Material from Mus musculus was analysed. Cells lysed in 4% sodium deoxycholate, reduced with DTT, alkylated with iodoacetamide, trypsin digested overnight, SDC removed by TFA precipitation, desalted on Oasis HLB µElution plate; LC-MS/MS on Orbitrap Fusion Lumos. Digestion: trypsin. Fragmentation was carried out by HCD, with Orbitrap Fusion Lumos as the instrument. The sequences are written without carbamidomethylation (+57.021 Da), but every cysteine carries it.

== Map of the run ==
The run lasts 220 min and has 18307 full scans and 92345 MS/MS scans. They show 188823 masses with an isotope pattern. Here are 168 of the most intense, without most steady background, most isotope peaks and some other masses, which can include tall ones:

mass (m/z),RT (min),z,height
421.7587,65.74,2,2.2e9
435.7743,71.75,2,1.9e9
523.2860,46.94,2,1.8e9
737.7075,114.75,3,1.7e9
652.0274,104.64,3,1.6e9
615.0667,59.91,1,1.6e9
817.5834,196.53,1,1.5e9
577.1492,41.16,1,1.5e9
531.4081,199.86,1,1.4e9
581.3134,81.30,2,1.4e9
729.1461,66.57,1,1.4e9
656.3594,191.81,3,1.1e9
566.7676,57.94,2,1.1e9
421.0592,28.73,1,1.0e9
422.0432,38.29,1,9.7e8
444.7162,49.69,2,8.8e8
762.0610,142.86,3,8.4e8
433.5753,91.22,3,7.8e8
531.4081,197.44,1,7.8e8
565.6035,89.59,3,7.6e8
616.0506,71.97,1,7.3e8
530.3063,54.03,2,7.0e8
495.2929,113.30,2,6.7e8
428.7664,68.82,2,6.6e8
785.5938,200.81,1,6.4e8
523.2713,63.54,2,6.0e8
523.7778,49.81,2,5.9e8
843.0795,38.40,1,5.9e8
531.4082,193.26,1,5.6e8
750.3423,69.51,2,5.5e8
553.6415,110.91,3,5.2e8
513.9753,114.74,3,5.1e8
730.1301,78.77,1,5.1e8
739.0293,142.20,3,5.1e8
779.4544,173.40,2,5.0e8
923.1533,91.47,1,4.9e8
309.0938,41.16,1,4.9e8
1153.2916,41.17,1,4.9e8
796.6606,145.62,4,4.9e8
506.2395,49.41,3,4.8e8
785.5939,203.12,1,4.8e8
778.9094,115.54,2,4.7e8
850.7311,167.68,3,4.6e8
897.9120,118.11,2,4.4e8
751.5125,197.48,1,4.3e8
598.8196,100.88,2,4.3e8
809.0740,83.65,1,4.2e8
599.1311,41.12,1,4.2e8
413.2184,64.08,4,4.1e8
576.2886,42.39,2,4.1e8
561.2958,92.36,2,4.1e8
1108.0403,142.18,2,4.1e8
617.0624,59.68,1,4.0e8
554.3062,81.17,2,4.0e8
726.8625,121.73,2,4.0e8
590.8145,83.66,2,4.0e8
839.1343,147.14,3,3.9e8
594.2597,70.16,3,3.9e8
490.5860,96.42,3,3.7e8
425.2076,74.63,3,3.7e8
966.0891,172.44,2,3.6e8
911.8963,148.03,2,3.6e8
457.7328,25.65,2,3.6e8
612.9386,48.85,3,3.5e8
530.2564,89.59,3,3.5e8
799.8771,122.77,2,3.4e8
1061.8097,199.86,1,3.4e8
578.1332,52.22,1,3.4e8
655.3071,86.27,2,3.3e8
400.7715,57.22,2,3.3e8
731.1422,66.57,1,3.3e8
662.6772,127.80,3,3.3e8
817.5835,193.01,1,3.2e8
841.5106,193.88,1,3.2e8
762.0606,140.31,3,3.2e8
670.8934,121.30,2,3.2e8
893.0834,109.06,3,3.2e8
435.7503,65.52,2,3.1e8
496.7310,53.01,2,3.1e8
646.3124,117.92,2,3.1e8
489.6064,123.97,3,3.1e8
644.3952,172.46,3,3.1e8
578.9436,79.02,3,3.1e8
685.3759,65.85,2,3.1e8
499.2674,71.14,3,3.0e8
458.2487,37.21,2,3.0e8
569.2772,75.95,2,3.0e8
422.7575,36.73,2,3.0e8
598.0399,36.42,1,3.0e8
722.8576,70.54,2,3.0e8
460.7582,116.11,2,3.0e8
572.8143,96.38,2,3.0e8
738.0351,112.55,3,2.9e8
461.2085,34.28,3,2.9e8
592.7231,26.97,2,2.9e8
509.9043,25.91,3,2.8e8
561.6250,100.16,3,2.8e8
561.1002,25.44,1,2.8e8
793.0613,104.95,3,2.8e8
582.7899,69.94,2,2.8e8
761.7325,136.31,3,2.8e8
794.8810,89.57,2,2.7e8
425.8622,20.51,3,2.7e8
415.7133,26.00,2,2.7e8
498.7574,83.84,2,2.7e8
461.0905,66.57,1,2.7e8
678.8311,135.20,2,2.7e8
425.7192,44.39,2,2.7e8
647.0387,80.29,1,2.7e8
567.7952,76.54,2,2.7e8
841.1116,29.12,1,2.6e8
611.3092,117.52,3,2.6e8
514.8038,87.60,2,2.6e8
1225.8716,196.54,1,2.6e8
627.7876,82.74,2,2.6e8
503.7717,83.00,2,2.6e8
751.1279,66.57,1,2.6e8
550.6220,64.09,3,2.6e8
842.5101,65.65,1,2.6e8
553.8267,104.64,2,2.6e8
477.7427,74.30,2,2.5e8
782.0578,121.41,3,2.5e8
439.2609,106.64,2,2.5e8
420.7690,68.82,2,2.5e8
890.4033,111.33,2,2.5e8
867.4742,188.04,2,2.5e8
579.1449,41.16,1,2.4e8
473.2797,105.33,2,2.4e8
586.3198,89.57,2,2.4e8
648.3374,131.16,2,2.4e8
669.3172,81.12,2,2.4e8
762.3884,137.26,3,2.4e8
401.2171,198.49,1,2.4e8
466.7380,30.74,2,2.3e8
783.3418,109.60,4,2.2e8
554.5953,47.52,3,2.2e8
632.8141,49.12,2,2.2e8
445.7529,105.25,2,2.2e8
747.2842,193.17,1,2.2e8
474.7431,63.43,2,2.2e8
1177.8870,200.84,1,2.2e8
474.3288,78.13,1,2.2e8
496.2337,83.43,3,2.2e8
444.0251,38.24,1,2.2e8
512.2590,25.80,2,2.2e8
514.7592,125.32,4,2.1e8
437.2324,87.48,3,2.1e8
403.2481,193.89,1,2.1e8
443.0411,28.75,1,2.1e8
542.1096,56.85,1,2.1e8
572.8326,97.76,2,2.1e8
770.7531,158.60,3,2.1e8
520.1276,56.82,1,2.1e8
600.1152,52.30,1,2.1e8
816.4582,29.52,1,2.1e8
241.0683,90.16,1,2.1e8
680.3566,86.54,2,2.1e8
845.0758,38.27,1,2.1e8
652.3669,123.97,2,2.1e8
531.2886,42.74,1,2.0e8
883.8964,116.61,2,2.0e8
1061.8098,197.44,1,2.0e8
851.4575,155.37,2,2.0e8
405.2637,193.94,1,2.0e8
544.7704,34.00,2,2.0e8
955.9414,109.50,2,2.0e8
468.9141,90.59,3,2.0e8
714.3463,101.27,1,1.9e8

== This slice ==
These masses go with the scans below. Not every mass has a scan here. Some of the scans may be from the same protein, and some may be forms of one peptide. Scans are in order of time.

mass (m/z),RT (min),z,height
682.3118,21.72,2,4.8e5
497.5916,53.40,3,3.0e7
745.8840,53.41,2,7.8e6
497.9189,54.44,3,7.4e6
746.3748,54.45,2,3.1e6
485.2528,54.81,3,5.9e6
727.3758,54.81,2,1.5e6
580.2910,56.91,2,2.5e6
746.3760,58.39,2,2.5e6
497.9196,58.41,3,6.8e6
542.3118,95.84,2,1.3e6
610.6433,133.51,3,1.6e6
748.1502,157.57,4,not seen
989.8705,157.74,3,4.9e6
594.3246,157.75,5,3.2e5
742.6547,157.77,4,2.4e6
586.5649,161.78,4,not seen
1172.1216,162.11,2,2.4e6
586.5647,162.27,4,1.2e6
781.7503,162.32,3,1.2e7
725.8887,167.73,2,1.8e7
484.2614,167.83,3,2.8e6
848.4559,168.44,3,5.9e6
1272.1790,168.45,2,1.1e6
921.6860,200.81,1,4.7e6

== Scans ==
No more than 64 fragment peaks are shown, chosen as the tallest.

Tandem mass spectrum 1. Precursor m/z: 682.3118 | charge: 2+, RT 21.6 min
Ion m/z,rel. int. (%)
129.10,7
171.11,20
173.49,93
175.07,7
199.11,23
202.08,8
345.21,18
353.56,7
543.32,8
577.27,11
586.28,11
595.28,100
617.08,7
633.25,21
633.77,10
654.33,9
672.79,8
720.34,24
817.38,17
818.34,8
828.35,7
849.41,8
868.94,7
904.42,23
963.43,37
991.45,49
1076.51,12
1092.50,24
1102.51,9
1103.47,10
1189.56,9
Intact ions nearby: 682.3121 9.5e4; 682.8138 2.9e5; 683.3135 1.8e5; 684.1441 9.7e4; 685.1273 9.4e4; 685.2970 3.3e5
Annotated peaks: y3 = 345.21 | y5 = 543.32 | y7 = 817.38 | y8 = 904.42 | y9 = 991.45 | y10 = 1092.50 | y11 = 1189.56 | y11++ = 595.28 | b2 = 175.07 | y1-H2O = 129.10 | y11-H2O++ = 586.28 | internal PT-CO = 171.11 | internal PT = 199.11
Top candidate: SSPTSSCNPTPTK
Estimated probability: 0.99
Source protein: Cytospin-B (Specc1, Q5SXY1)

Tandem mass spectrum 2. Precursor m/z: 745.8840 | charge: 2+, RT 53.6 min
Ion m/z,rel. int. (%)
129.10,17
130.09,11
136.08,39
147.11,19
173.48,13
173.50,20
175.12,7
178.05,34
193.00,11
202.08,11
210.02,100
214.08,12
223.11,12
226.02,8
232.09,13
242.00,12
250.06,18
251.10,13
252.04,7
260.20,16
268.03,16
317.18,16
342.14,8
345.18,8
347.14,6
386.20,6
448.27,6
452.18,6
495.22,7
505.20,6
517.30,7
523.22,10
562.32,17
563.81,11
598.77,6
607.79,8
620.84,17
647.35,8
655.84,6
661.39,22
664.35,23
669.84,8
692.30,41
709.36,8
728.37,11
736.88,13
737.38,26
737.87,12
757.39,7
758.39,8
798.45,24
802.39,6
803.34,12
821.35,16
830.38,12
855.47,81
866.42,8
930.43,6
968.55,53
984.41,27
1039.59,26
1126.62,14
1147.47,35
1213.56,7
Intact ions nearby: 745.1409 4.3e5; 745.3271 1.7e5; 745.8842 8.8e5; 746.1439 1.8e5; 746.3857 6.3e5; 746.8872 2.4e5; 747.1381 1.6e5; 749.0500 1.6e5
Annotated peaks: y1 = 147.11 | y2 = 260.20 | y4 = 448.27 | y5 = 562.32 | y6 = 661.39 | y7 = 798.45 | y8 = 855.47 | y9 = 968.55 | y10 = 1039.59 | y11 = 1126.62 | y11++ = 563.81 | y12++ = 620.84 | y13++ = 664.35 | b2 = 251.10 | b4 = 452.18 | b5 = 523.22 | b8 = 830.38 | y1-H2O = 129.10 | y1-NH3 = 130.09 | y13-NH3++ = 655.84 | b3-H2O = 347.14 | b5-H2O = 505.20 | b12-H2O = 1213.56 | a2 = 223.11 | a5 = 495.22 | a8 = 802.39 | precursor-H2O++ = 736.88 | precursor-NH3++ = 737.38 | internal SN = 202.08 | internal NSAL = 386.20 | immonium Y = 136.08
Top candidate: YSNSALGHVNSTIK
Estimated probability: 0.99
Source protein: Reticulon-4 (Rtn4, Q99P72)

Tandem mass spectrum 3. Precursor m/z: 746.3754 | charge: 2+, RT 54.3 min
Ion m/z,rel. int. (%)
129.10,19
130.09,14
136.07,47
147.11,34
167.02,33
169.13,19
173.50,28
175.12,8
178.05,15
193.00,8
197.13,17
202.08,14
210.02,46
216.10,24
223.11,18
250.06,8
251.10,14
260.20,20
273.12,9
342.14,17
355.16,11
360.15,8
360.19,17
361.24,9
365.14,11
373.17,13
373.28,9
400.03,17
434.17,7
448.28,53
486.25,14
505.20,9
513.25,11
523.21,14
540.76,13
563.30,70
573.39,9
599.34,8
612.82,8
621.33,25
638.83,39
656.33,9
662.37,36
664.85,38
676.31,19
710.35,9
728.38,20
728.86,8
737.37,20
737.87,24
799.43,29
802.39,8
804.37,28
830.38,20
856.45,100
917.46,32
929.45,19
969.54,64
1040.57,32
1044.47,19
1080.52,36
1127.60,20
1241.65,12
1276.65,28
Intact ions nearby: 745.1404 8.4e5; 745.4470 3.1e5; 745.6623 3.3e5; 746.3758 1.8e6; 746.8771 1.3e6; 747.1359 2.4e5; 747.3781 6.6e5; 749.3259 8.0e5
Relative to scan 2, the neutral mass is about 0.98 Da heavier. Recurring here: that scan's b2, b5, b8, y1, y2 and y4. Moved by the same mass: that scan's y5 to 563.30, y6 to 662.37, y7 to 799.43, y8 to 856.45, y9 to 969.54.
Annotated peaks: y1 = 147.11 | y2 = 260.20 | y3 = 361.24 | y4 = 448.28 | y5 = 563.30 | y6 = 662.37 | y7 = 799.43 | y8 = 856.45 | y9 = 969.54 | y10 = 1040.57 | y11 = 1127.60 | y12 = 1241.65 | y12++ = 621.33 | y13++ = 664.85 | b2 = 251.10 | b3 = 365.14 | b5 = 523.21 | b8 = 830.38 | b9 = 929.45 | b10 = 1044.47 | y1-H2O = 129.10 | y1-NH3 = 130.09 | y12-NH3++ = 612.82 | y13-NH3++ = 656.33 | b4-H2O = 434.17 | b5-H2O = 505.20 | a2 = 223.11 | a8 = 802.39 | precursor-H2O++ = 737.37 | precursor-NH3++ = 737.87 | internal SN = 202.08 | internal NSA = 273.12 | internal SNSA = 360.15 | immonium Y = 136.07
Top candidate: YSNSALGHVN[Deamidated]STIK
Estimated probability: 0.99
Source protein: Reticulon-4 (Rtn4, Q99P72)

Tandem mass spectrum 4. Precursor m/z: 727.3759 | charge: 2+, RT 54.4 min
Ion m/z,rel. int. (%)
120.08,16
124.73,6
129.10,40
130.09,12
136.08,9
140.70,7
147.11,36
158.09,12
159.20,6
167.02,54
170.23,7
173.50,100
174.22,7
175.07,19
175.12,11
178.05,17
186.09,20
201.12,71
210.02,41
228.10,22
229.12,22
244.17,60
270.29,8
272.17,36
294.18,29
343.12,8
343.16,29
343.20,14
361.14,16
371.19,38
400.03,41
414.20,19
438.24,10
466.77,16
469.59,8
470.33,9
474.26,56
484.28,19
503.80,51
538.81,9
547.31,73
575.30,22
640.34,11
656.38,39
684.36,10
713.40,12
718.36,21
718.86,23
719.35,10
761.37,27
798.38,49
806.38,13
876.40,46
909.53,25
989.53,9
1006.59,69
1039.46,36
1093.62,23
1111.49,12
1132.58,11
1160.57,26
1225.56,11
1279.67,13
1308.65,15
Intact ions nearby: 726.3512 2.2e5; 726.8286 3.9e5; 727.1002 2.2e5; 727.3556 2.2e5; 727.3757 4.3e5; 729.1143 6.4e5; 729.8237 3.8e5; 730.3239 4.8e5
Annotated peaks: y1 = 147.11 | y2 = 294.18 | y6 = 656.38 | y8 = 909.53 | y9 = 1006.59 | y9++ = 503.80 | y10 = 1093.62 | y10++ = 547.31 | y12 = 1279.67 | y12++ = 640.34 | b2 = 175.07 | b4 = 361.14 | b8 = 798.38 | b12 = 1160.57 | y1-H2O = 129.10 | y1-NH3 = 130.09 | b3-H2O = 228.10 | b4-H2O = 343.12 | a12 = 1132.58 | precursor-NH3++ = 718.86 | internal SPPR = 438.24 | immonium F = 120.08
Top candidate: SSADSPPRPPPAFK
Estimated probability: 0.99
Source protein: Reticulon-4 (Rtn4, Q99P72)

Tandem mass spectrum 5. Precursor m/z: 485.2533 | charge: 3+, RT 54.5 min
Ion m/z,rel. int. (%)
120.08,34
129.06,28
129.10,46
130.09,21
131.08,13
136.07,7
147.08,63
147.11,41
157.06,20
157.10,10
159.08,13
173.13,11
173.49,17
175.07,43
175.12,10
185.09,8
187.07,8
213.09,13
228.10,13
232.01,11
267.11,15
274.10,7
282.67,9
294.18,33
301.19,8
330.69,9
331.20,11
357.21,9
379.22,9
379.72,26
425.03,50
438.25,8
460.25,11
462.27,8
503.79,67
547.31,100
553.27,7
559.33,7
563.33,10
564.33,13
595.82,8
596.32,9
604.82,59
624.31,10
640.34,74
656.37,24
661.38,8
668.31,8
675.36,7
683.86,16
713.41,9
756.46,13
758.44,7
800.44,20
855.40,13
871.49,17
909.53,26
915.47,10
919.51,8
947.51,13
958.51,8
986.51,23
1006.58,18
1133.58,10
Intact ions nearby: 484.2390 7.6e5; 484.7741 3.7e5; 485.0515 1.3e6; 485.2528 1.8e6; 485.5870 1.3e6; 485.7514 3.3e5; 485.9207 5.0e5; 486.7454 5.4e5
Same neutral mass as scan 4, at another charge and at about the same time. Recurring here: scan 4's y1, y2, y6, y8, y9, y9++, y10++ and y12++.
Annotated peaks: y1 = 147.11 | y2 = 294.18 | y4 = 462.27 | y5 = 559.33 | y6 = 656.37 | y8 = 909.53 | y9 = 1006.58 | y9++ = 503.79 | y10++ = 547.31 | y11++ = 604.82 | y12++ = 640.34 | y13++ = 683.86 | b2 = 175.07 | y1-H2O = 129.10 | y1-NH3 = 130.09 | y11-H2O++ = 595.82 | b2-H2O = 157.06 | b3-H2O = 228.10 | a2 = 147.08 | internal SA-CO = 131.08 | internal SP-CO = 157.10 | internal SA = 159.08 | internal SP = 185.09 | internal AD = 187.07 | internal SAD = 274.10 | internal SPPR = 438.25 | immonium F = 120.08 | y11-H2O++ iso1 = 596.32
Top candidate: SSADSPPRPPPAFK
Estimated probability: 0.99
Source protein: Reticulon-4 (Rtn4, Q99P72)

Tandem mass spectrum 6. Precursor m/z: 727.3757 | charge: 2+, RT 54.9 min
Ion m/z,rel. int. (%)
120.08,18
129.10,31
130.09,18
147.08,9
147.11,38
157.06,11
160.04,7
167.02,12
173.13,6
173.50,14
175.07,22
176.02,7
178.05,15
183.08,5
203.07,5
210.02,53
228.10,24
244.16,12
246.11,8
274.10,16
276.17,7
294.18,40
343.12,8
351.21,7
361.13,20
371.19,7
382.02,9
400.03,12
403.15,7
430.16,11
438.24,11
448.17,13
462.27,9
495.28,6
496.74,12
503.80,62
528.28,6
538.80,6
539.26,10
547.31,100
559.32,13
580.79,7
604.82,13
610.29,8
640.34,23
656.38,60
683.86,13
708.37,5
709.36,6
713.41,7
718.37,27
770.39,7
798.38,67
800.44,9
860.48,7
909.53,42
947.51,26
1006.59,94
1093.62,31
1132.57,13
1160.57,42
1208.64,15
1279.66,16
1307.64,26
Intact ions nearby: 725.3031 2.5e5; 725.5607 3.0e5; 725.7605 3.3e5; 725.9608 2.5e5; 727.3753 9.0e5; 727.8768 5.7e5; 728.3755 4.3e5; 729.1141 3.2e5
The same precursor as scan 4. Shared peaks include scan 4's y2, y6, y8, y9, y9++, y10, y10++ and y12++.
Annotated peaks: y1 = 147.11 | y2 = 294.18 | y4 = 462.27 | y5 = 559.32 | y6 = 656.38 | y8 = 909.53 | y9 = 1006.59 | y9++ = 503.80 | y10 = 1093.62 | y10++ = 547.31 | y11 = 1208.64 | y11++ = 604.82 | y12++ = 640.34 | y13++ = 683.86 | b2 = 175.07 | b3 = 246.11 | b4 = 361.13 | b5 = 448.17 | b8 = 798.38 | b10++ = 496.74 | b12 = 1160.57 | b12++ = 580.79 | b13 = 1307.64 | y1-H2O = 129.10 | y1-NH3 = 130.09 | y2-H2O = 276.17 | y9-NH3++ = 495.28 | y10-NH3++ = 538.80 | b2-H2O = 157.06 | b3-H2O = 228.10 | b4-H2O = 343.12 | b5-H2O = 430.16 | a2 = 147.08 | a12 = 1132.57 | precursor-H2O++ = 718.37 | internal DS = 203.07 | internal SAD = 274.10 | internal PPR = 351.21 | internal SPPR = 438.24 | immonium F = 120.08
Top candidate: SSADSPPRPPPAFK
Estimated probability: 0.99
Source protein: Reticulon-4 (Rtn4, Q99P72)

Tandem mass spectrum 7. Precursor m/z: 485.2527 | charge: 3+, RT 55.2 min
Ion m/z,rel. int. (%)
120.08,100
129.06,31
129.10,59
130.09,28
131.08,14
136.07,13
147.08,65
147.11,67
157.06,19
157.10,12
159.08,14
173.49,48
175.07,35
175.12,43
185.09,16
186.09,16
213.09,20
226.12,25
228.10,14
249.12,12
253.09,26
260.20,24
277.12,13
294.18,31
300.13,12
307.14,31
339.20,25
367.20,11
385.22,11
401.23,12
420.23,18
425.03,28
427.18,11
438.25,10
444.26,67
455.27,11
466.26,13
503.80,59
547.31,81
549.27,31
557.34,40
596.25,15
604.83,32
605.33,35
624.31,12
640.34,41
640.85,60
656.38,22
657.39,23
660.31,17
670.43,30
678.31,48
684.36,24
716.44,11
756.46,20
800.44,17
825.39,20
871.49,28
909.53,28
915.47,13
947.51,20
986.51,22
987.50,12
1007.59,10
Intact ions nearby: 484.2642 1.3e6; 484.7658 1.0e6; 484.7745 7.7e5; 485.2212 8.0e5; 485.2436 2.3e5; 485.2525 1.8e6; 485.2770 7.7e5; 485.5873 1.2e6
The same neutral mass as scan 6, in a different charge state and at about the same time. Shared peaks include that scan's y1, y2, y6, y8, y9++, y10++, y11++ and y12++.
Annotated peaks: y1 = 147.11 | y2 = 294.18 | y6 = 656.38 | y8 = 909.53 | y8++ = 455.27 | y9++ = 503.80 | y10++ = 547.31 | y11++ = 604.83 | y12++ = 640.34 | b2 = 175.07 | y1-H2O = 129.10 | y1-NH3 = 130.09 | b2-H2O = 157.06 | b3-H2O = 228.10 | a2 = 147.08 | internal SPPR = 438.25 | immonium F = 120.08 | y11++ iso1 = 605.33 | y12++ iso1 = 640.85
Top candidate: SSADSPPRPPPAFK
Estimated probability: 0.99
Source protein: Reticulon-4 (Rtn4, Q99P72)

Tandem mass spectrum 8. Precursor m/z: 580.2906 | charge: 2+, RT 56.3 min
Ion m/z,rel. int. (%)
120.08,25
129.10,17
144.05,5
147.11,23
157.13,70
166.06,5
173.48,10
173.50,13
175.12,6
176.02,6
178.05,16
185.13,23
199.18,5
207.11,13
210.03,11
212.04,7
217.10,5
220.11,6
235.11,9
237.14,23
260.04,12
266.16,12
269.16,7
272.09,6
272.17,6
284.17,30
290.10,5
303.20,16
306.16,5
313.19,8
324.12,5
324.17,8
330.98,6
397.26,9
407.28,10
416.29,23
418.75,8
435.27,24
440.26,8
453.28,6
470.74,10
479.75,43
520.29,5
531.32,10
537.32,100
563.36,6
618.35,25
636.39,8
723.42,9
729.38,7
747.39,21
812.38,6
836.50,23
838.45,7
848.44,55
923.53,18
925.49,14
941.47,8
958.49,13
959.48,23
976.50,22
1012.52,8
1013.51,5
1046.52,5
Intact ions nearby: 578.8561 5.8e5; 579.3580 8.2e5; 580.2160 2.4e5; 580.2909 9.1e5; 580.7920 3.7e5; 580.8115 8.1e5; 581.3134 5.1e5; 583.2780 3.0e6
Annotated peaks: y1 = 175.12 | y2 = 272.17 | y4 = 440.26 | y5 = 537.32 | y5++ = 269.16 | y6 = 636.39 | y7 = 723.42 | y8 = 838.45 | y9 = 925.49 | y10 = 1012.52 | b2 = 235.11 | y5-NH3 = 520.29 | b2-H2O = 217.10 | a2 = 207.11 | internal SSD-H2O = 272.09 | internal SSD = 290.10 | immonium F = 120.08
Top candidate: FSSDSVPPAPR
Estimated probability: 0.99
Source protein: Reticulon-4 (Rtn4, Q99P72)

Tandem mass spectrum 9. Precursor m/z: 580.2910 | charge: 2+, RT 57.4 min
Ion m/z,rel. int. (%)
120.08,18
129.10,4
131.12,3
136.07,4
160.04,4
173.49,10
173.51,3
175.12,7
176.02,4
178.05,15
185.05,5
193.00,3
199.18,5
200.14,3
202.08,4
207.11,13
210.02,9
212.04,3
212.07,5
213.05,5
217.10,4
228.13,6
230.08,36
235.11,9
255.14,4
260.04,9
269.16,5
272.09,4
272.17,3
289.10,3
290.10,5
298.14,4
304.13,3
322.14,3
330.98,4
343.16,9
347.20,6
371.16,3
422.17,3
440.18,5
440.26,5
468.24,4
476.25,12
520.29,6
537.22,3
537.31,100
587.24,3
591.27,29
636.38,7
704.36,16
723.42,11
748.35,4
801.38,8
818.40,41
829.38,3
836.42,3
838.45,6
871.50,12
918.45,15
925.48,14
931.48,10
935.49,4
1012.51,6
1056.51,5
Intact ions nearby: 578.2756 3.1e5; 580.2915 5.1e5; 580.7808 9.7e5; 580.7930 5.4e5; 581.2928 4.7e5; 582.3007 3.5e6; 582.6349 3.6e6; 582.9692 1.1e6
Same precursor as scan 8. Shared peaks include that scan's y4, y5, y5++, y6, y7, y8, y9 and y10.
Annotated peaks: y1 = 175.12 | y2 = 272.17 | y4 = 440.26 | y5 = 537.31 | y5++ = 269.16 | y6 = 636.38 | y7 = 723.42 | y8 = 838.45 | y9 = 925.48 | y10 = 1012.51 | b2 = 235.11 | b3 = 322.14 | y2-NH3 = 255.14 | y5-NH3 = 520.29 | b2-H2O = 217.10 | b3-H2O = 304.13 | a2 = 207.11 | internal SSD-H2O = 272.09 | internal SSD = 290.10 | immonium F = 120.08
Top candidate: FSSDSVPPAPR
Estimated probability: 0.99
Source protein: Reticulon-4 (Rtn4, Q99P72)

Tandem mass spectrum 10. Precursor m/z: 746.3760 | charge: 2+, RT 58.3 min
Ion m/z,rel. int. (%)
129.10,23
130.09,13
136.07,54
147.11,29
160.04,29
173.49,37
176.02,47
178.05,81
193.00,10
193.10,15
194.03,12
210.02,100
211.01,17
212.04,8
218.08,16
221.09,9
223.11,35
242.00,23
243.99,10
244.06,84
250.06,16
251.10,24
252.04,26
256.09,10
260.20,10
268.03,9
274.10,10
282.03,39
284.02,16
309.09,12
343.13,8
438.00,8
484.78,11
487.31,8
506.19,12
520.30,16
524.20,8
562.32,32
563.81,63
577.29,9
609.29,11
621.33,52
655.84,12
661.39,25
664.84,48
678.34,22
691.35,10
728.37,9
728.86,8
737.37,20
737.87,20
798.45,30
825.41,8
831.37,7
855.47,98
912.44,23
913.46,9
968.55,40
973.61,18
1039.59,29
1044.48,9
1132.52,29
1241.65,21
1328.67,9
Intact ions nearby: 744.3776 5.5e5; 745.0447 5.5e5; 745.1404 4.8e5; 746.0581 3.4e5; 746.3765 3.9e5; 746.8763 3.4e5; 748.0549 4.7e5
Same precursor as scan 3, but 4 min later. A modification may sit on another residue here, which would move the fragments between the two sites. Shared peaks include that scan's b2, b10, y1, y2, y12, y12++ and y13++.
Annotated peaks: y1 = 147.11 | y2 = 260.20 | y5 = 562.32 | y6 = 661.39 | y7 = 798.45 | y8 = 855.47 | y9 = 968.55 | y9++ = 484.78 | y10 = 1039.59 | y10++ = 520.30 | y11++ = 563.81 | y12 = 1241.65 | y12++ = 621.33 | y13 = 1328.67 | y13++ = 664.84 | b2 = 251.10 | b5 = 524.20 | b8 = 831.37 | b10 = 1044.48 | y1-H2O = 129.10 | y1-NH3 = 130.09 | y13-H2O++ = 655.84 | b5-H2O = 506.19 | a2 = 223.11 | precursor-H2O++ = 737.37 | precursor-NH3++ = 737.87 | internal N[Deamidated]SA-H2O = 256.09 | internal N[Deamidated]SA = 274.10 | immonium Y = 136.07
Top candidate: YSN[Deamidated]SALGHVNSTIK
Estimated probability: 0.99
Source protein: Reticulon-4 (Rtn4, Q99P72)

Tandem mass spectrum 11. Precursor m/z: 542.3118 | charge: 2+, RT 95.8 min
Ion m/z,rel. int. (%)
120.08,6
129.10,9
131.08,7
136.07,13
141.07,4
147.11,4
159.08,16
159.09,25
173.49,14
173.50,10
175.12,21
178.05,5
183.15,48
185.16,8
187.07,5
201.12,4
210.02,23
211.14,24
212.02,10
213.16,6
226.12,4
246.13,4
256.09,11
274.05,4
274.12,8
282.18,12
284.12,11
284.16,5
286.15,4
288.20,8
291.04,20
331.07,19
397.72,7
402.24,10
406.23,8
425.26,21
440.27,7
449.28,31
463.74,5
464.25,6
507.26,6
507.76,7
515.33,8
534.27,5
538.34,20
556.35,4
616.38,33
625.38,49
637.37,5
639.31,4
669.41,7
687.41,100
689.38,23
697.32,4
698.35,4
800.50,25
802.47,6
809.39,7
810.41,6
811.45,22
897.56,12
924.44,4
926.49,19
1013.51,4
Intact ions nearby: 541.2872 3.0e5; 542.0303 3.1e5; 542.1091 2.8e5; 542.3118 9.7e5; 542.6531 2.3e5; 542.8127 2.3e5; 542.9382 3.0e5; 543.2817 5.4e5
Annotated peaks: y1 = 175.12 | y3 = 402.24 | y4 = 515.33 | y5 = 616.38 | y6 = 687.41 | y7 = 800.50 | y8++ = 449.28 | b2 = 187.07 | b3 = 284.12 | y2-NH3 = 286.15 | y8-H2O++ = 440.27 | a2 = 159.08 | internal API = 282.18
Top candidate: DAPIATLVQR
Estimated probability: 0.99
Source protein: Required for excision 1-B domain-containing protein (Rex1bd, Q9CYZ6)

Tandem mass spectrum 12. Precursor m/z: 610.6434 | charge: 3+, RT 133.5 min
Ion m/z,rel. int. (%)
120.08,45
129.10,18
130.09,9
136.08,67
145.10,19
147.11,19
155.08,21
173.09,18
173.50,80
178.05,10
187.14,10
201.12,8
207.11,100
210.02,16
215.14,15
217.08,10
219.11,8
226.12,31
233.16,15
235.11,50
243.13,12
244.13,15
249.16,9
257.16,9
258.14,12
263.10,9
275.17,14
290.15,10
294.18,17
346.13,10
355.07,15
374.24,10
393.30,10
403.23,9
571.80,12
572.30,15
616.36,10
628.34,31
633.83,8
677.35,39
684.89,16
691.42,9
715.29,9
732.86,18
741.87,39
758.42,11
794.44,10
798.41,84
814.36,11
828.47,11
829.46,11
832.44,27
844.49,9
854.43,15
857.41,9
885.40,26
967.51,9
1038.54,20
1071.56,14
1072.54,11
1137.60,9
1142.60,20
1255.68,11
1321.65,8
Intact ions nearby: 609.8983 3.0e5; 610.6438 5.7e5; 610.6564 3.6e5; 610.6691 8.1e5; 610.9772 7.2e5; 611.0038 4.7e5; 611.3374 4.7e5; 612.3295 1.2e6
Annotated peaks: y1 = 147.11 | y2 = 275.17 | y3 = 374.24 | y5 = 616.36 | y7 = 854.43 | y8 = 967.51 | y9 = 1038.54 | y10 = 1137.60 | y11++ = 633.83 | y12++ = 677.35 | y13++ = 741.87 | y14++ = 798.41 | b2 = 235.11 | y1-H2O = 129.10 | y1-NH3 = 130.09 | y2-H2O = 257.16 | y2-NH3 = 258.14 | y13-H2O++ = 732.86 | a2 = 207.11 | internal IS = 201.12 | internal LE-CO = 215.14 | internal ES = 217.08 | internal LE = 243.13 | internal ESE = 346.13 | immonium Y = 136.08
Top candidate: AYLESEVAISEELVQK with a sodium ion in place of a proton (+21.982 Da); the site is not settled
Estimated probability: 0.90
Source protein: Reticulon-4 (Rtn4, Q99P72)

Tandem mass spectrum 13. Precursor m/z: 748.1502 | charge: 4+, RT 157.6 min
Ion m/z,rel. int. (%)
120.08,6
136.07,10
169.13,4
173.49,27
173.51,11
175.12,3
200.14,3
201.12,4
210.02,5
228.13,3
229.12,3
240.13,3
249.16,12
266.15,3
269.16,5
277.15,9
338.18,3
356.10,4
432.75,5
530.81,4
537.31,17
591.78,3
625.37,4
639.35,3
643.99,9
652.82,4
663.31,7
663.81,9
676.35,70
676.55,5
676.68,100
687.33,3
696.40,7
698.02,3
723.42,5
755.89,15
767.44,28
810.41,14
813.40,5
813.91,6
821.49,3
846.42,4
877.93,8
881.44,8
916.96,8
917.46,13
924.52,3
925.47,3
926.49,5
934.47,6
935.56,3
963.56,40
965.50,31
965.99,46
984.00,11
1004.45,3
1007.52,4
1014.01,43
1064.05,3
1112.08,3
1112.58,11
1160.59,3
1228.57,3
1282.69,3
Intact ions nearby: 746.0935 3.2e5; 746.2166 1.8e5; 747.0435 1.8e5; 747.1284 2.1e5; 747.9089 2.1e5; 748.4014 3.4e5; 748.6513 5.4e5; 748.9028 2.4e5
Annotated peaks: y1 = 175.12 | y5 = 537.31 | y5++ = 269.16 | y7 = 723.42 | y9 = 925.47 | y15++ = 810.41 | y17++ = 881.44 | y18++ = 916.96 | y19++ = 965.50 | y20++ = 1014.01 | y22++ = 1112.08 | b7 = 625.37 | b8 = 696.40 | b9 = 767.44 | b10++ = 432.75 | b11 = 963.56 | b12++ = 530.81 | a11 = 935.56 | internal PAA = 240.13 | internal PPA = 266.15 | immonium F = 120.08 | y18++ iso1 = 917.46 | y19++ iso1 = 965.99
Top candidate: KPAAGLSAAPVPPAAAPLLDFSSDSVPPAPR plus a sodium ion in place of a proton (+21.982 Da), site not determined
Estimated probability: 0.40
Source protein: Reticulon-4 (Rtn4, Q99P72), if the peptide is right

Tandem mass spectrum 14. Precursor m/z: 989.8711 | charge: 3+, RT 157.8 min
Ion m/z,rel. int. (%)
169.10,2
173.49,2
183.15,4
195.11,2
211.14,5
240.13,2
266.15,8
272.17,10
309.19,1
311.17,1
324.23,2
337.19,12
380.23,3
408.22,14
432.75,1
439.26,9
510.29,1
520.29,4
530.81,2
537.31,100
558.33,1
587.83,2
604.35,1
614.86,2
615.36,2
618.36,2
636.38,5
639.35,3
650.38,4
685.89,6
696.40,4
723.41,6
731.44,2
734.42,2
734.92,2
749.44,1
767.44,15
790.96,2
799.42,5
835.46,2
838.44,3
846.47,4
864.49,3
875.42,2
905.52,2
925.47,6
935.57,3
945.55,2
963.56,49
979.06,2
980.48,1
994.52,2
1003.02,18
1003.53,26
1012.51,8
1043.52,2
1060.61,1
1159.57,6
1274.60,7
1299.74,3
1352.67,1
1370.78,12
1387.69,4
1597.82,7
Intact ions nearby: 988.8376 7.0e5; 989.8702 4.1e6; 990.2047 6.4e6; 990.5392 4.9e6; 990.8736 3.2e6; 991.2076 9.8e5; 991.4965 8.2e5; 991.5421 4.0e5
Against scan 9, this peptide measures about 1808.02 Da heavier. The peaks in common include that scan's y2, y5, y6, y7, y8, y9 and y10.
Annotated peaks: y2 = 272.17 | y5 = 537.31 | y6 = 636.38 | y7 = 723.41 | y8 = 838.44 | y9 = 925.47 | y10 = 1012.51 | y11 = 1159.57 | y12 = 1274.60 | y13 = 1387.69 | y15 = 1597.82 | y15++ = 799.42 | y20++ = 1003.02 | b8 = 696.40 | b9 = 767.44 | b10 = 864.49 | b10++ = 432.75 | b11 = 963.56 | b12 = 1060.61 | b12++ = 530.81 | b14++ = 614.86 | b15 = 1299.74 | b15++ = 650.38 | b16 = 1370.78 | b16++ = 685.89 | b17++ = 734.42 | b18++ = 790.96 | y5-NH3 = 520.29 | b5-NH3 = 408.22 | b9-H2O = 749.44 | b11-H2O = 945.55 | a11 = 935.57 | internal PA = 169.10 | internal PL-CO = 183.15 | internal PP = 195.11 | internal PL = 211.14 | internal PAA = 240.13 | internal PPA = 266.15 | internal PAAA = 311.17 | internal PLL = 324.23 | internal PPAA = 337.19 | internal PLLD = 439.26 | b14++ iso1 = 615.36 | b17++ iso1 = 734.92 | y20++ iso1 = 1003.53
Top candidate: KPAAGLSAAPVPPAAAPLLDFSSDSVPPAPR
Estimated probability: 0.99
Source protein: Reticulon-4 (Rtn4, Q99P72)

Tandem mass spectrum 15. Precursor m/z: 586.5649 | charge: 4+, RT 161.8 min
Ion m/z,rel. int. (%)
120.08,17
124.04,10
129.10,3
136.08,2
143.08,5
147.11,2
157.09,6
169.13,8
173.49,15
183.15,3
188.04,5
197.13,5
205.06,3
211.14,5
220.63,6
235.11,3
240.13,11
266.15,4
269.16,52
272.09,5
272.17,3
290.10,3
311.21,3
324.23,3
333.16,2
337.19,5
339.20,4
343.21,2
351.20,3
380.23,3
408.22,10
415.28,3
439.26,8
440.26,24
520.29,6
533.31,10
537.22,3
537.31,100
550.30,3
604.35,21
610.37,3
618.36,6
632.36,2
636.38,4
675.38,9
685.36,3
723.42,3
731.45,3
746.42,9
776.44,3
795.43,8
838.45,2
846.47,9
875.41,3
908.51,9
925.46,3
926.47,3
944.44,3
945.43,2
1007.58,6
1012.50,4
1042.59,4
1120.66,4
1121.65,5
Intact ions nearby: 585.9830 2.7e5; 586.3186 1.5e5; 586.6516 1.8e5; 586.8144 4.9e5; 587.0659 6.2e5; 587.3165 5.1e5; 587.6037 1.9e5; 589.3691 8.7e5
Against scan 14, the neutral mass is about 624.36 Da lighter. The peaks in common include that scan's y2, y5, y6, y7 and y8. Moved by the same mass: scan 14's b9 to 143.08 (b2 here), b10 to 240.13 (b3 here), b11 to 339.20 (b4 here), b15 to 675.38 (b8 here), b16 to 746.42 (b9 here).
Annotated peaks: y2 = 272.17 | y3 = 343.21 | y4 = 440.26 | y4++ = 220.63 | y5 = 537.31 | y5++ = 269.16 | y6 = 636.38 | y7 = 723.42 | y8 = 838.45 | b2 = 143.08 | b3 = 240.13 | b4 = 339.20 | b6 = 533.31 | b7 = 604.35 | b8 = 675.38 | b9 = 746.42 | y5-NH3 = 520.29 | a4 = 311.21 | internal PV-CO = 169.13 | internal PL-CO = 183.15 | internal PV = 197.13 | internal PL = 211.14 | internal FS = 235.11 | internal PPA = 266.15 | internal SSD-H2O = 272.09 | internal SSD = 290.10 | internal PLL = 324.23 | internal PPAA = 337.19 | internal PPAAA = 408.22 | internal PLLD = 439.26 | immonium F = 120.08
Top candidate: AAPVPPAAAPLLDFSSDSVPPAPR
Estimated probability: 0.99
Source protein: Reticulon-4 (Rtn4, Q99P72)

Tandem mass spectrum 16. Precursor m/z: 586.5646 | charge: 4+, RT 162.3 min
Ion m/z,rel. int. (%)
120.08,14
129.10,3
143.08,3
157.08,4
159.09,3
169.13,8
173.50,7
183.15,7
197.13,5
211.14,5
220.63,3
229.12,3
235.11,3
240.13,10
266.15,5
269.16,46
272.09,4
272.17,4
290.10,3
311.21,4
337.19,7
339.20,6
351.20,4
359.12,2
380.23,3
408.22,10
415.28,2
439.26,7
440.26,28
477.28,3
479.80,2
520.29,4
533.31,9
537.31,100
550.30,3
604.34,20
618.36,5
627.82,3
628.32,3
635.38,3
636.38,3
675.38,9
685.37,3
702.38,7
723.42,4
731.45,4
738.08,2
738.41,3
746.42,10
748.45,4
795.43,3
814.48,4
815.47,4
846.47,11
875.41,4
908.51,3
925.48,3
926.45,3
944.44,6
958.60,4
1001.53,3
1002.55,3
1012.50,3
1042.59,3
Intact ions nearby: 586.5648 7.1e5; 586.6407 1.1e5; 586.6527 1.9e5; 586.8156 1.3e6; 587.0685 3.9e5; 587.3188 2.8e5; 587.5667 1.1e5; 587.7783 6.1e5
Same precursor as scan 15. Recurring here: scan 15's b9, y2, y4, y4++, y5, y5++, y6 and y7.
Annotated peaks: y2 = 272.17 | y4 = 440.26 | y4++ = 220.63 | y5 = 537.31 | y5++ = 269.16 | y6 = 636.38 | y7 = 723.42 | y9 = 925.48 | y10 = 1012.50 | b2 = 143.08 | b3 = 240.13 | b4 = 339.20 | b6 = 533.31 | b7 = 604.34 | b8 = 675.38 | b9 = 746.42 | y5-NH3 = 520.29 | a4 = 311.21 | internal PV-CO = 169.13 | internal PL-CO = 183.15 | internal PV = 197.13 | internal PL = 211.14 | internal LD = 229.12 | internal FS = 235.11 | internal PPA = 266.15 | internal SSD-H2O = 272.09 | internal SSD = 290.10 | internal PPAA = 337.19 | internal PPAAA = 408.22 | internal PLLD = 439.26 | immonium F = 120.08
Top candidate: AAPVPPAAAPLLDFSSDSVPPAPR
Estimated probability: 0.99
Source protein: Reticulon-4 (Rtn4, Q99P72)

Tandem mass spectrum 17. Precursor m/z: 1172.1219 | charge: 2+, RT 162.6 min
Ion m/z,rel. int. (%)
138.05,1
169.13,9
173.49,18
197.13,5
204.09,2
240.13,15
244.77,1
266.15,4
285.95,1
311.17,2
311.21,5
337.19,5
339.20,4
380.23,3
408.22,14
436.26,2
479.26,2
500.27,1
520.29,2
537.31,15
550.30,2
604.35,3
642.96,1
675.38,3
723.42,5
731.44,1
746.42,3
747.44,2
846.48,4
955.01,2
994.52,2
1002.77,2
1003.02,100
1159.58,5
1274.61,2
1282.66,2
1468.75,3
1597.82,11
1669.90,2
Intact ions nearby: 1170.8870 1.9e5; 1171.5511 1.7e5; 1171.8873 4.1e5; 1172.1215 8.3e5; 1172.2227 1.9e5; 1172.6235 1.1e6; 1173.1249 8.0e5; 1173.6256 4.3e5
The same neutral mass as scan 16, in a different charge state and at about the same time. Shared peaks include that scan's b3, b4, b7, b8, b9, y5 and y7.
Annotated peaks: y5 = 537.31 | y7 = 723.42 | y11 = 1159.58 | y12 = 1274.61 | y15 = 1597.82 | y20++ = 1003.02 | b3 = 240.13 | b4 = 339.20 | b5 = 436.26 | b7 = 604.35 | b8 = 675.38 | b9 = 746.42 | y5-NH3 = 520.29 | y20-NH3++ = 994.52 | a4 = 311.21 | internal PV-CO = 169.13 | internal PV = 197.13 | internal PPA = 266.15 | internal PAAA = 311.17 | internal PPAA = 337.19 | internal PPAAA = 408.22
Top candidate: AAPVPPAAAPLLDFSSDSVPPAPR
Estimated probability: 0.90
Source protein: Reticulon-4 (Rtn4, Q99P72)

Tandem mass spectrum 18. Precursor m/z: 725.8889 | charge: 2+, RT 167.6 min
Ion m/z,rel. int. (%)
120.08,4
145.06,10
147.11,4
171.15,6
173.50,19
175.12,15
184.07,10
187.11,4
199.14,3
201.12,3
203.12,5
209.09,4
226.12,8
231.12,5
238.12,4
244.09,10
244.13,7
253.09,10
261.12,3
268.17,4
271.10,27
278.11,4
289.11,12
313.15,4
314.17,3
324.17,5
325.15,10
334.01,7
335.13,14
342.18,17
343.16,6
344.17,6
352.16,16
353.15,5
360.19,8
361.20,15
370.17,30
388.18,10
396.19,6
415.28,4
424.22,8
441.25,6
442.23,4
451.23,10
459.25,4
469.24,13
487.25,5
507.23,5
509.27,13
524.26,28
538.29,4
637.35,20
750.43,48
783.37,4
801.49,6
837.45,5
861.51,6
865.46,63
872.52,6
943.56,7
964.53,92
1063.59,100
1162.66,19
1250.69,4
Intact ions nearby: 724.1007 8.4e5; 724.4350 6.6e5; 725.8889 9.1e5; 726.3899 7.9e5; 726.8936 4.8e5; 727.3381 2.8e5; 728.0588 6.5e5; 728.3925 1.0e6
Annotated peaks: y1 = 175.12 | y2 = 361.20 | y3 = 524.26 | y4 = 637.35 | y5 = 750.43 | y6 = 865.46 | y7 = 964.53 | y8 = 1063.59 | y9 = 1162.66 | b2 = 145.06 | b4 = 289.11 | b5 = 388.18 | b6 = 487.25 | y2-NH3 = 344.17 | y3-NH3 = 507.23 | b3-H2O = 184.07 | b4-H2O = 271.10 | b5-H2O = 370.17 | b6-H2O = 469.24 | a4 = 261.12 | a5 = 360.19 | internal VV-CO = 171.15 | internal SV = 187.11 | internal VV = 199.14 | internal GSV-H2O = 226.12 | internal GSV = 244.13 | internal VVD = 314.17
Top candidate: GSGSVVVDLLYWR
Estimated probability: 0.99
Source protein: a variant or close relative of Reticulon-4 (Rtn4, Q99P72)

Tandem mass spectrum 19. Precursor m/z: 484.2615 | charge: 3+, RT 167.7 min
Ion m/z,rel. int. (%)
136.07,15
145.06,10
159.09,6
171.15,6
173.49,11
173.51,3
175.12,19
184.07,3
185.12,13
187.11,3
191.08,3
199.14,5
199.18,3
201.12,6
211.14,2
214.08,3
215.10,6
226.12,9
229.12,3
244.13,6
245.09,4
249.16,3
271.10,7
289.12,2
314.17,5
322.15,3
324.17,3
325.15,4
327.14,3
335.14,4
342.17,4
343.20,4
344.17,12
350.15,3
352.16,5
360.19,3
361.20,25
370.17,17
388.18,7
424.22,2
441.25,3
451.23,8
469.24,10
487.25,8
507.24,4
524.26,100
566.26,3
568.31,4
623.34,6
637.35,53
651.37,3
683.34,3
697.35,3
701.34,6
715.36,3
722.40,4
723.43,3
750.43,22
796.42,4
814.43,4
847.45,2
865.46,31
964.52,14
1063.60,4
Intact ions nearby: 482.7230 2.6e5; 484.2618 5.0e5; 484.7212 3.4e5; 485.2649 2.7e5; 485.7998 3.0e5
The same neutral mass as scan 18, in a different charge state and at about the same time. Recurring here: scan 18's y1, y2, y3, y4, y5, y6, y7 and y8.
Annotated peaks: y1 = 175.12 | y2 = 361.20 | y3 = 524.26 | y4 = 637.35 | y5 = 750.43 | y6 = 865.46 | y7 = 964.52 | y8 = 1063.60 | b2 = 145.06 | b4 = 289.12 | b5 = 388.18 | b6 = 487.25 | b8 = 701.34 | b9 = 814.43 | y2-NH3 = 344.17 | y3-NH3 = 507.24 | y6-H2O = 847.45 | y6-H2O++ = 424.22 | b3-H2O = 184.07 | b4-H2O = 271.10 | b5-H2O = 370.17 | b6-H2O = 469.24 | b7-H2O = 568.31 | b8-H2O = 683.34 | b9-H2O = 796.42 | a5 = 360.19 | internal VV-CO = 171.15 | internal SV = 187.11 | internal VV = 199.14 | internal DL-CO = 201.12 | internal VD = 215.10 | internal GSV-H2O = 226.12 | internal DL = 229.12 | internal GSV = 244.13 | internal VVD = 314.17 | internal YW-CO = 322.15 | internal GSVV = 343.20 | internal YW = 350.15 | immonium Y = 136.07 | immonium W = 159.09
Top candidate: GSGSVVVDLLYWR
Estimated probability: 0.99
Source protein: a variant or close relative of Reticulon-4 (Rtn4, Q99P72)

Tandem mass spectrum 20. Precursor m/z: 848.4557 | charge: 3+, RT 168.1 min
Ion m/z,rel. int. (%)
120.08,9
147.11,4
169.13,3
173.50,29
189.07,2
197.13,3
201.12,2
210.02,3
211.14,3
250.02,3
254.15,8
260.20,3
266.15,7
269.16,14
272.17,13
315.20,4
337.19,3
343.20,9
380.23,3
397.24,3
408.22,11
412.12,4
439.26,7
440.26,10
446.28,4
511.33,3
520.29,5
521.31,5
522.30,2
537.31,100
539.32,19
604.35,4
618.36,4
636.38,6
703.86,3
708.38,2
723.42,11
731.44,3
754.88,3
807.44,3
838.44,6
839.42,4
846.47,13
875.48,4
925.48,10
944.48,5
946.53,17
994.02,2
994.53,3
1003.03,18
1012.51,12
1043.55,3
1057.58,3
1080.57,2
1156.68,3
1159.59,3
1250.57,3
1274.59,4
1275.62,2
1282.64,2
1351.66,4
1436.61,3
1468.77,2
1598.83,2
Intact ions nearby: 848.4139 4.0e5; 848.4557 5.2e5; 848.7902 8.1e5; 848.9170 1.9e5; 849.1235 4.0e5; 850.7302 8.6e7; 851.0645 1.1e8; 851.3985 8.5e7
Relative to scan 15, the neutral mass is about 200.11 Da heavier. The peaks in common include scan 15's y2, y5, y5++, y7 and y8. Shifted by that mass: that scan's b2 to 343.20 (b4 here), b4 to 539.32 (b6 here), b9 to 946.53 (b11 here).
Annotated peaks: y2 = 272.17 | y5 = 537.31 | y5++ = 269.16 | y7 = 723.42 | y8 = 838.44 | y9 = 925.48 | y10 = 1012.51 | y11 = 1159.59 | y12 = 1274.59 | y20++ = 1003.03 | b2 = 201.12 | b4 = 343.20 | b6 = 539.32 | b7 = 636.38 | b11 = 946.53 | b13 = 1156.68 | y5-NH3 = 520.29 | y20-H2O++ = 994.02 | y21-H2O++ = 1043.55 | b3-H2O = 254.15 | b6-H2O = 521.31 | b7-H2O = 618.36 | a4 = 315.20 | a6 = 511.33 | internal PV-CO = 169.13 | internal PV = 197.13 | internal PL = 211.14 | internal PPA = 266.15 | internal PPAA = 337.19 | internal PPAAA = 408.22 | internal PLLD = 439.26 | immonium F = 120.08 | y20-H2O++ iso1 = 994.53
Top candidate: LSAAPVPPAAAPLLDFSSDSVPPAPR
Estimated probability: 0.99
Source protein: Reticulon-4 (Rtn4, Q99P72)

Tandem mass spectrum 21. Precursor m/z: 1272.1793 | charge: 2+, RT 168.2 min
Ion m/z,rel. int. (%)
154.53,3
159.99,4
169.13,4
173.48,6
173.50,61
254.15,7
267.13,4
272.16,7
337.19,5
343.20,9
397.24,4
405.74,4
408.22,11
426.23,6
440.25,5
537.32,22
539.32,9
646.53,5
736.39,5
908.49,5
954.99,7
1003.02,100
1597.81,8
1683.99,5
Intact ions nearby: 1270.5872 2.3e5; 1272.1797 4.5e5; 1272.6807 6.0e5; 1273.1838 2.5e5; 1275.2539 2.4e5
The same neutral mass as scan 20, in a different charge state and at about the same time. The peaks in common include scan 20's b4, b6, y5 and y20++.
Annotated peaks: y5 = 537.32 | y15 = 1597.81 | y20++ = 1003.02 | b3 = 272.16 | b4 = 343.20 | b5 = 440.25 | b6 = 539.32 | b3-H2O = 254.15 | internal PPAA = 337.19 | internal PPAAA = 408.22
Top candidate: LSAAPVPPAAAPLLDFSSDSVPPAPR
Estimated probability: 0.60
Source protein: Reticulon-4 (Rtn4, Q99P72), if the peptide is right

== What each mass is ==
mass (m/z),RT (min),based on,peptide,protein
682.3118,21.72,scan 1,SSPTSSCNPTPTK,Specc1
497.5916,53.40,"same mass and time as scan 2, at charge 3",YSNSALGHVNSTIK,Rtn4
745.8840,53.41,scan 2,YSNSALGHVNSTIK,Rtn4
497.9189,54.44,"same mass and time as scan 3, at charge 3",YSNSALGHVN[Deamidated]STIK,Rtn4
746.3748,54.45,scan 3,YSNSALGHVN[Deamidated]STIK,Rtn4
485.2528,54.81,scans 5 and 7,SSADSPPRPPPAFK,Rtn4
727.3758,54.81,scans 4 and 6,SSADSPPRPPPAFK,Rtn4
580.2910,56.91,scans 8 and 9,FSSDSVPPAPR,Rtn4
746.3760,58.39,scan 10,YSN[Deamidated]SALGHVNSTIK,Rtn4
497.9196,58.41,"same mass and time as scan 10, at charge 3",YSN[Deamidated]SALGHVNSTIK,Rtn4
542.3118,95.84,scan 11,DAPIATLVQR,Rex1bd
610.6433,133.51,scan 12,"AYLESEVAISEELVQK, carrying a sodium ion in place of a proton (+21.982 Da) at an undetermined site",Rtn4
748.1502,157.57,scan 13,KPAAGLSAAPVPPAAAPLLDFSSDSVPPAPR with a sodium ion in place of a proton (+21.982 Da); the site is not settled (only a guess),"Rtn4, if the peptide is right"
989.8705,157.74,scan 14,KPAAGLSAAPVPPAAAPLLDFSSDSVPPAPR,Rtn4
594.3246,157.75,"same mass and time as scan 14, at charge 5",KPAAGLSAAPVPPAAAPLLDFSSDSVPPAPR,Rtn4
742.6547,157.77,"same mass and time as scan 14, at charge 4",KPAAGLSAAPVPPAAAPLLDFSSDSVPPAPR,Rtn4
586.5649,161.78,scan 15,AAPVPPAAAPLLDFSSDSVPPAPR,Rtn4
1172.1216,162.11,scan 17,AAPVPPAAAPLLDFSSDSVPPAPR,Rtn4
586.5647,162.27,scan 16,AAPVPPAAAPLLDFSSDSVPPAPR,Rtn4
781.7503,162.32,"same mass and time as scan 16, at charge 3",AAPVPPAAAPLLDFSSDSVPPAPR,Rtn4
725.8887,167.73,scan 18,GSGSVVVDLLYWR,a variant or close relative of Rtn4
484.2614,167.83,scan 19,GSGSVVVDLLYWR,a variant or close relative of Rtn4
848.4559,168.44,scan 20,LSAAPVPPAAAPLLDFSSDSVPPAPR,Rtn4
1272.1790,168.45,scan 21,LSAAPVPPAAAPLLDFSSDSVPPAPR (uncertain),"Rtn4, if the peptide is right"
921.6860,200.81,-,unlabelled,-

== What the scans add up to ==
- Scans 2, 3, 4, 5, 6, 7, 8, 9, 10, 12, 14, 15, 16, 17, 18, 19 and 20: 8 peptides of Reticulon-4 (Rtn4, Q99P72) or of its close relatives. Scans 13 and 21 may belong here too.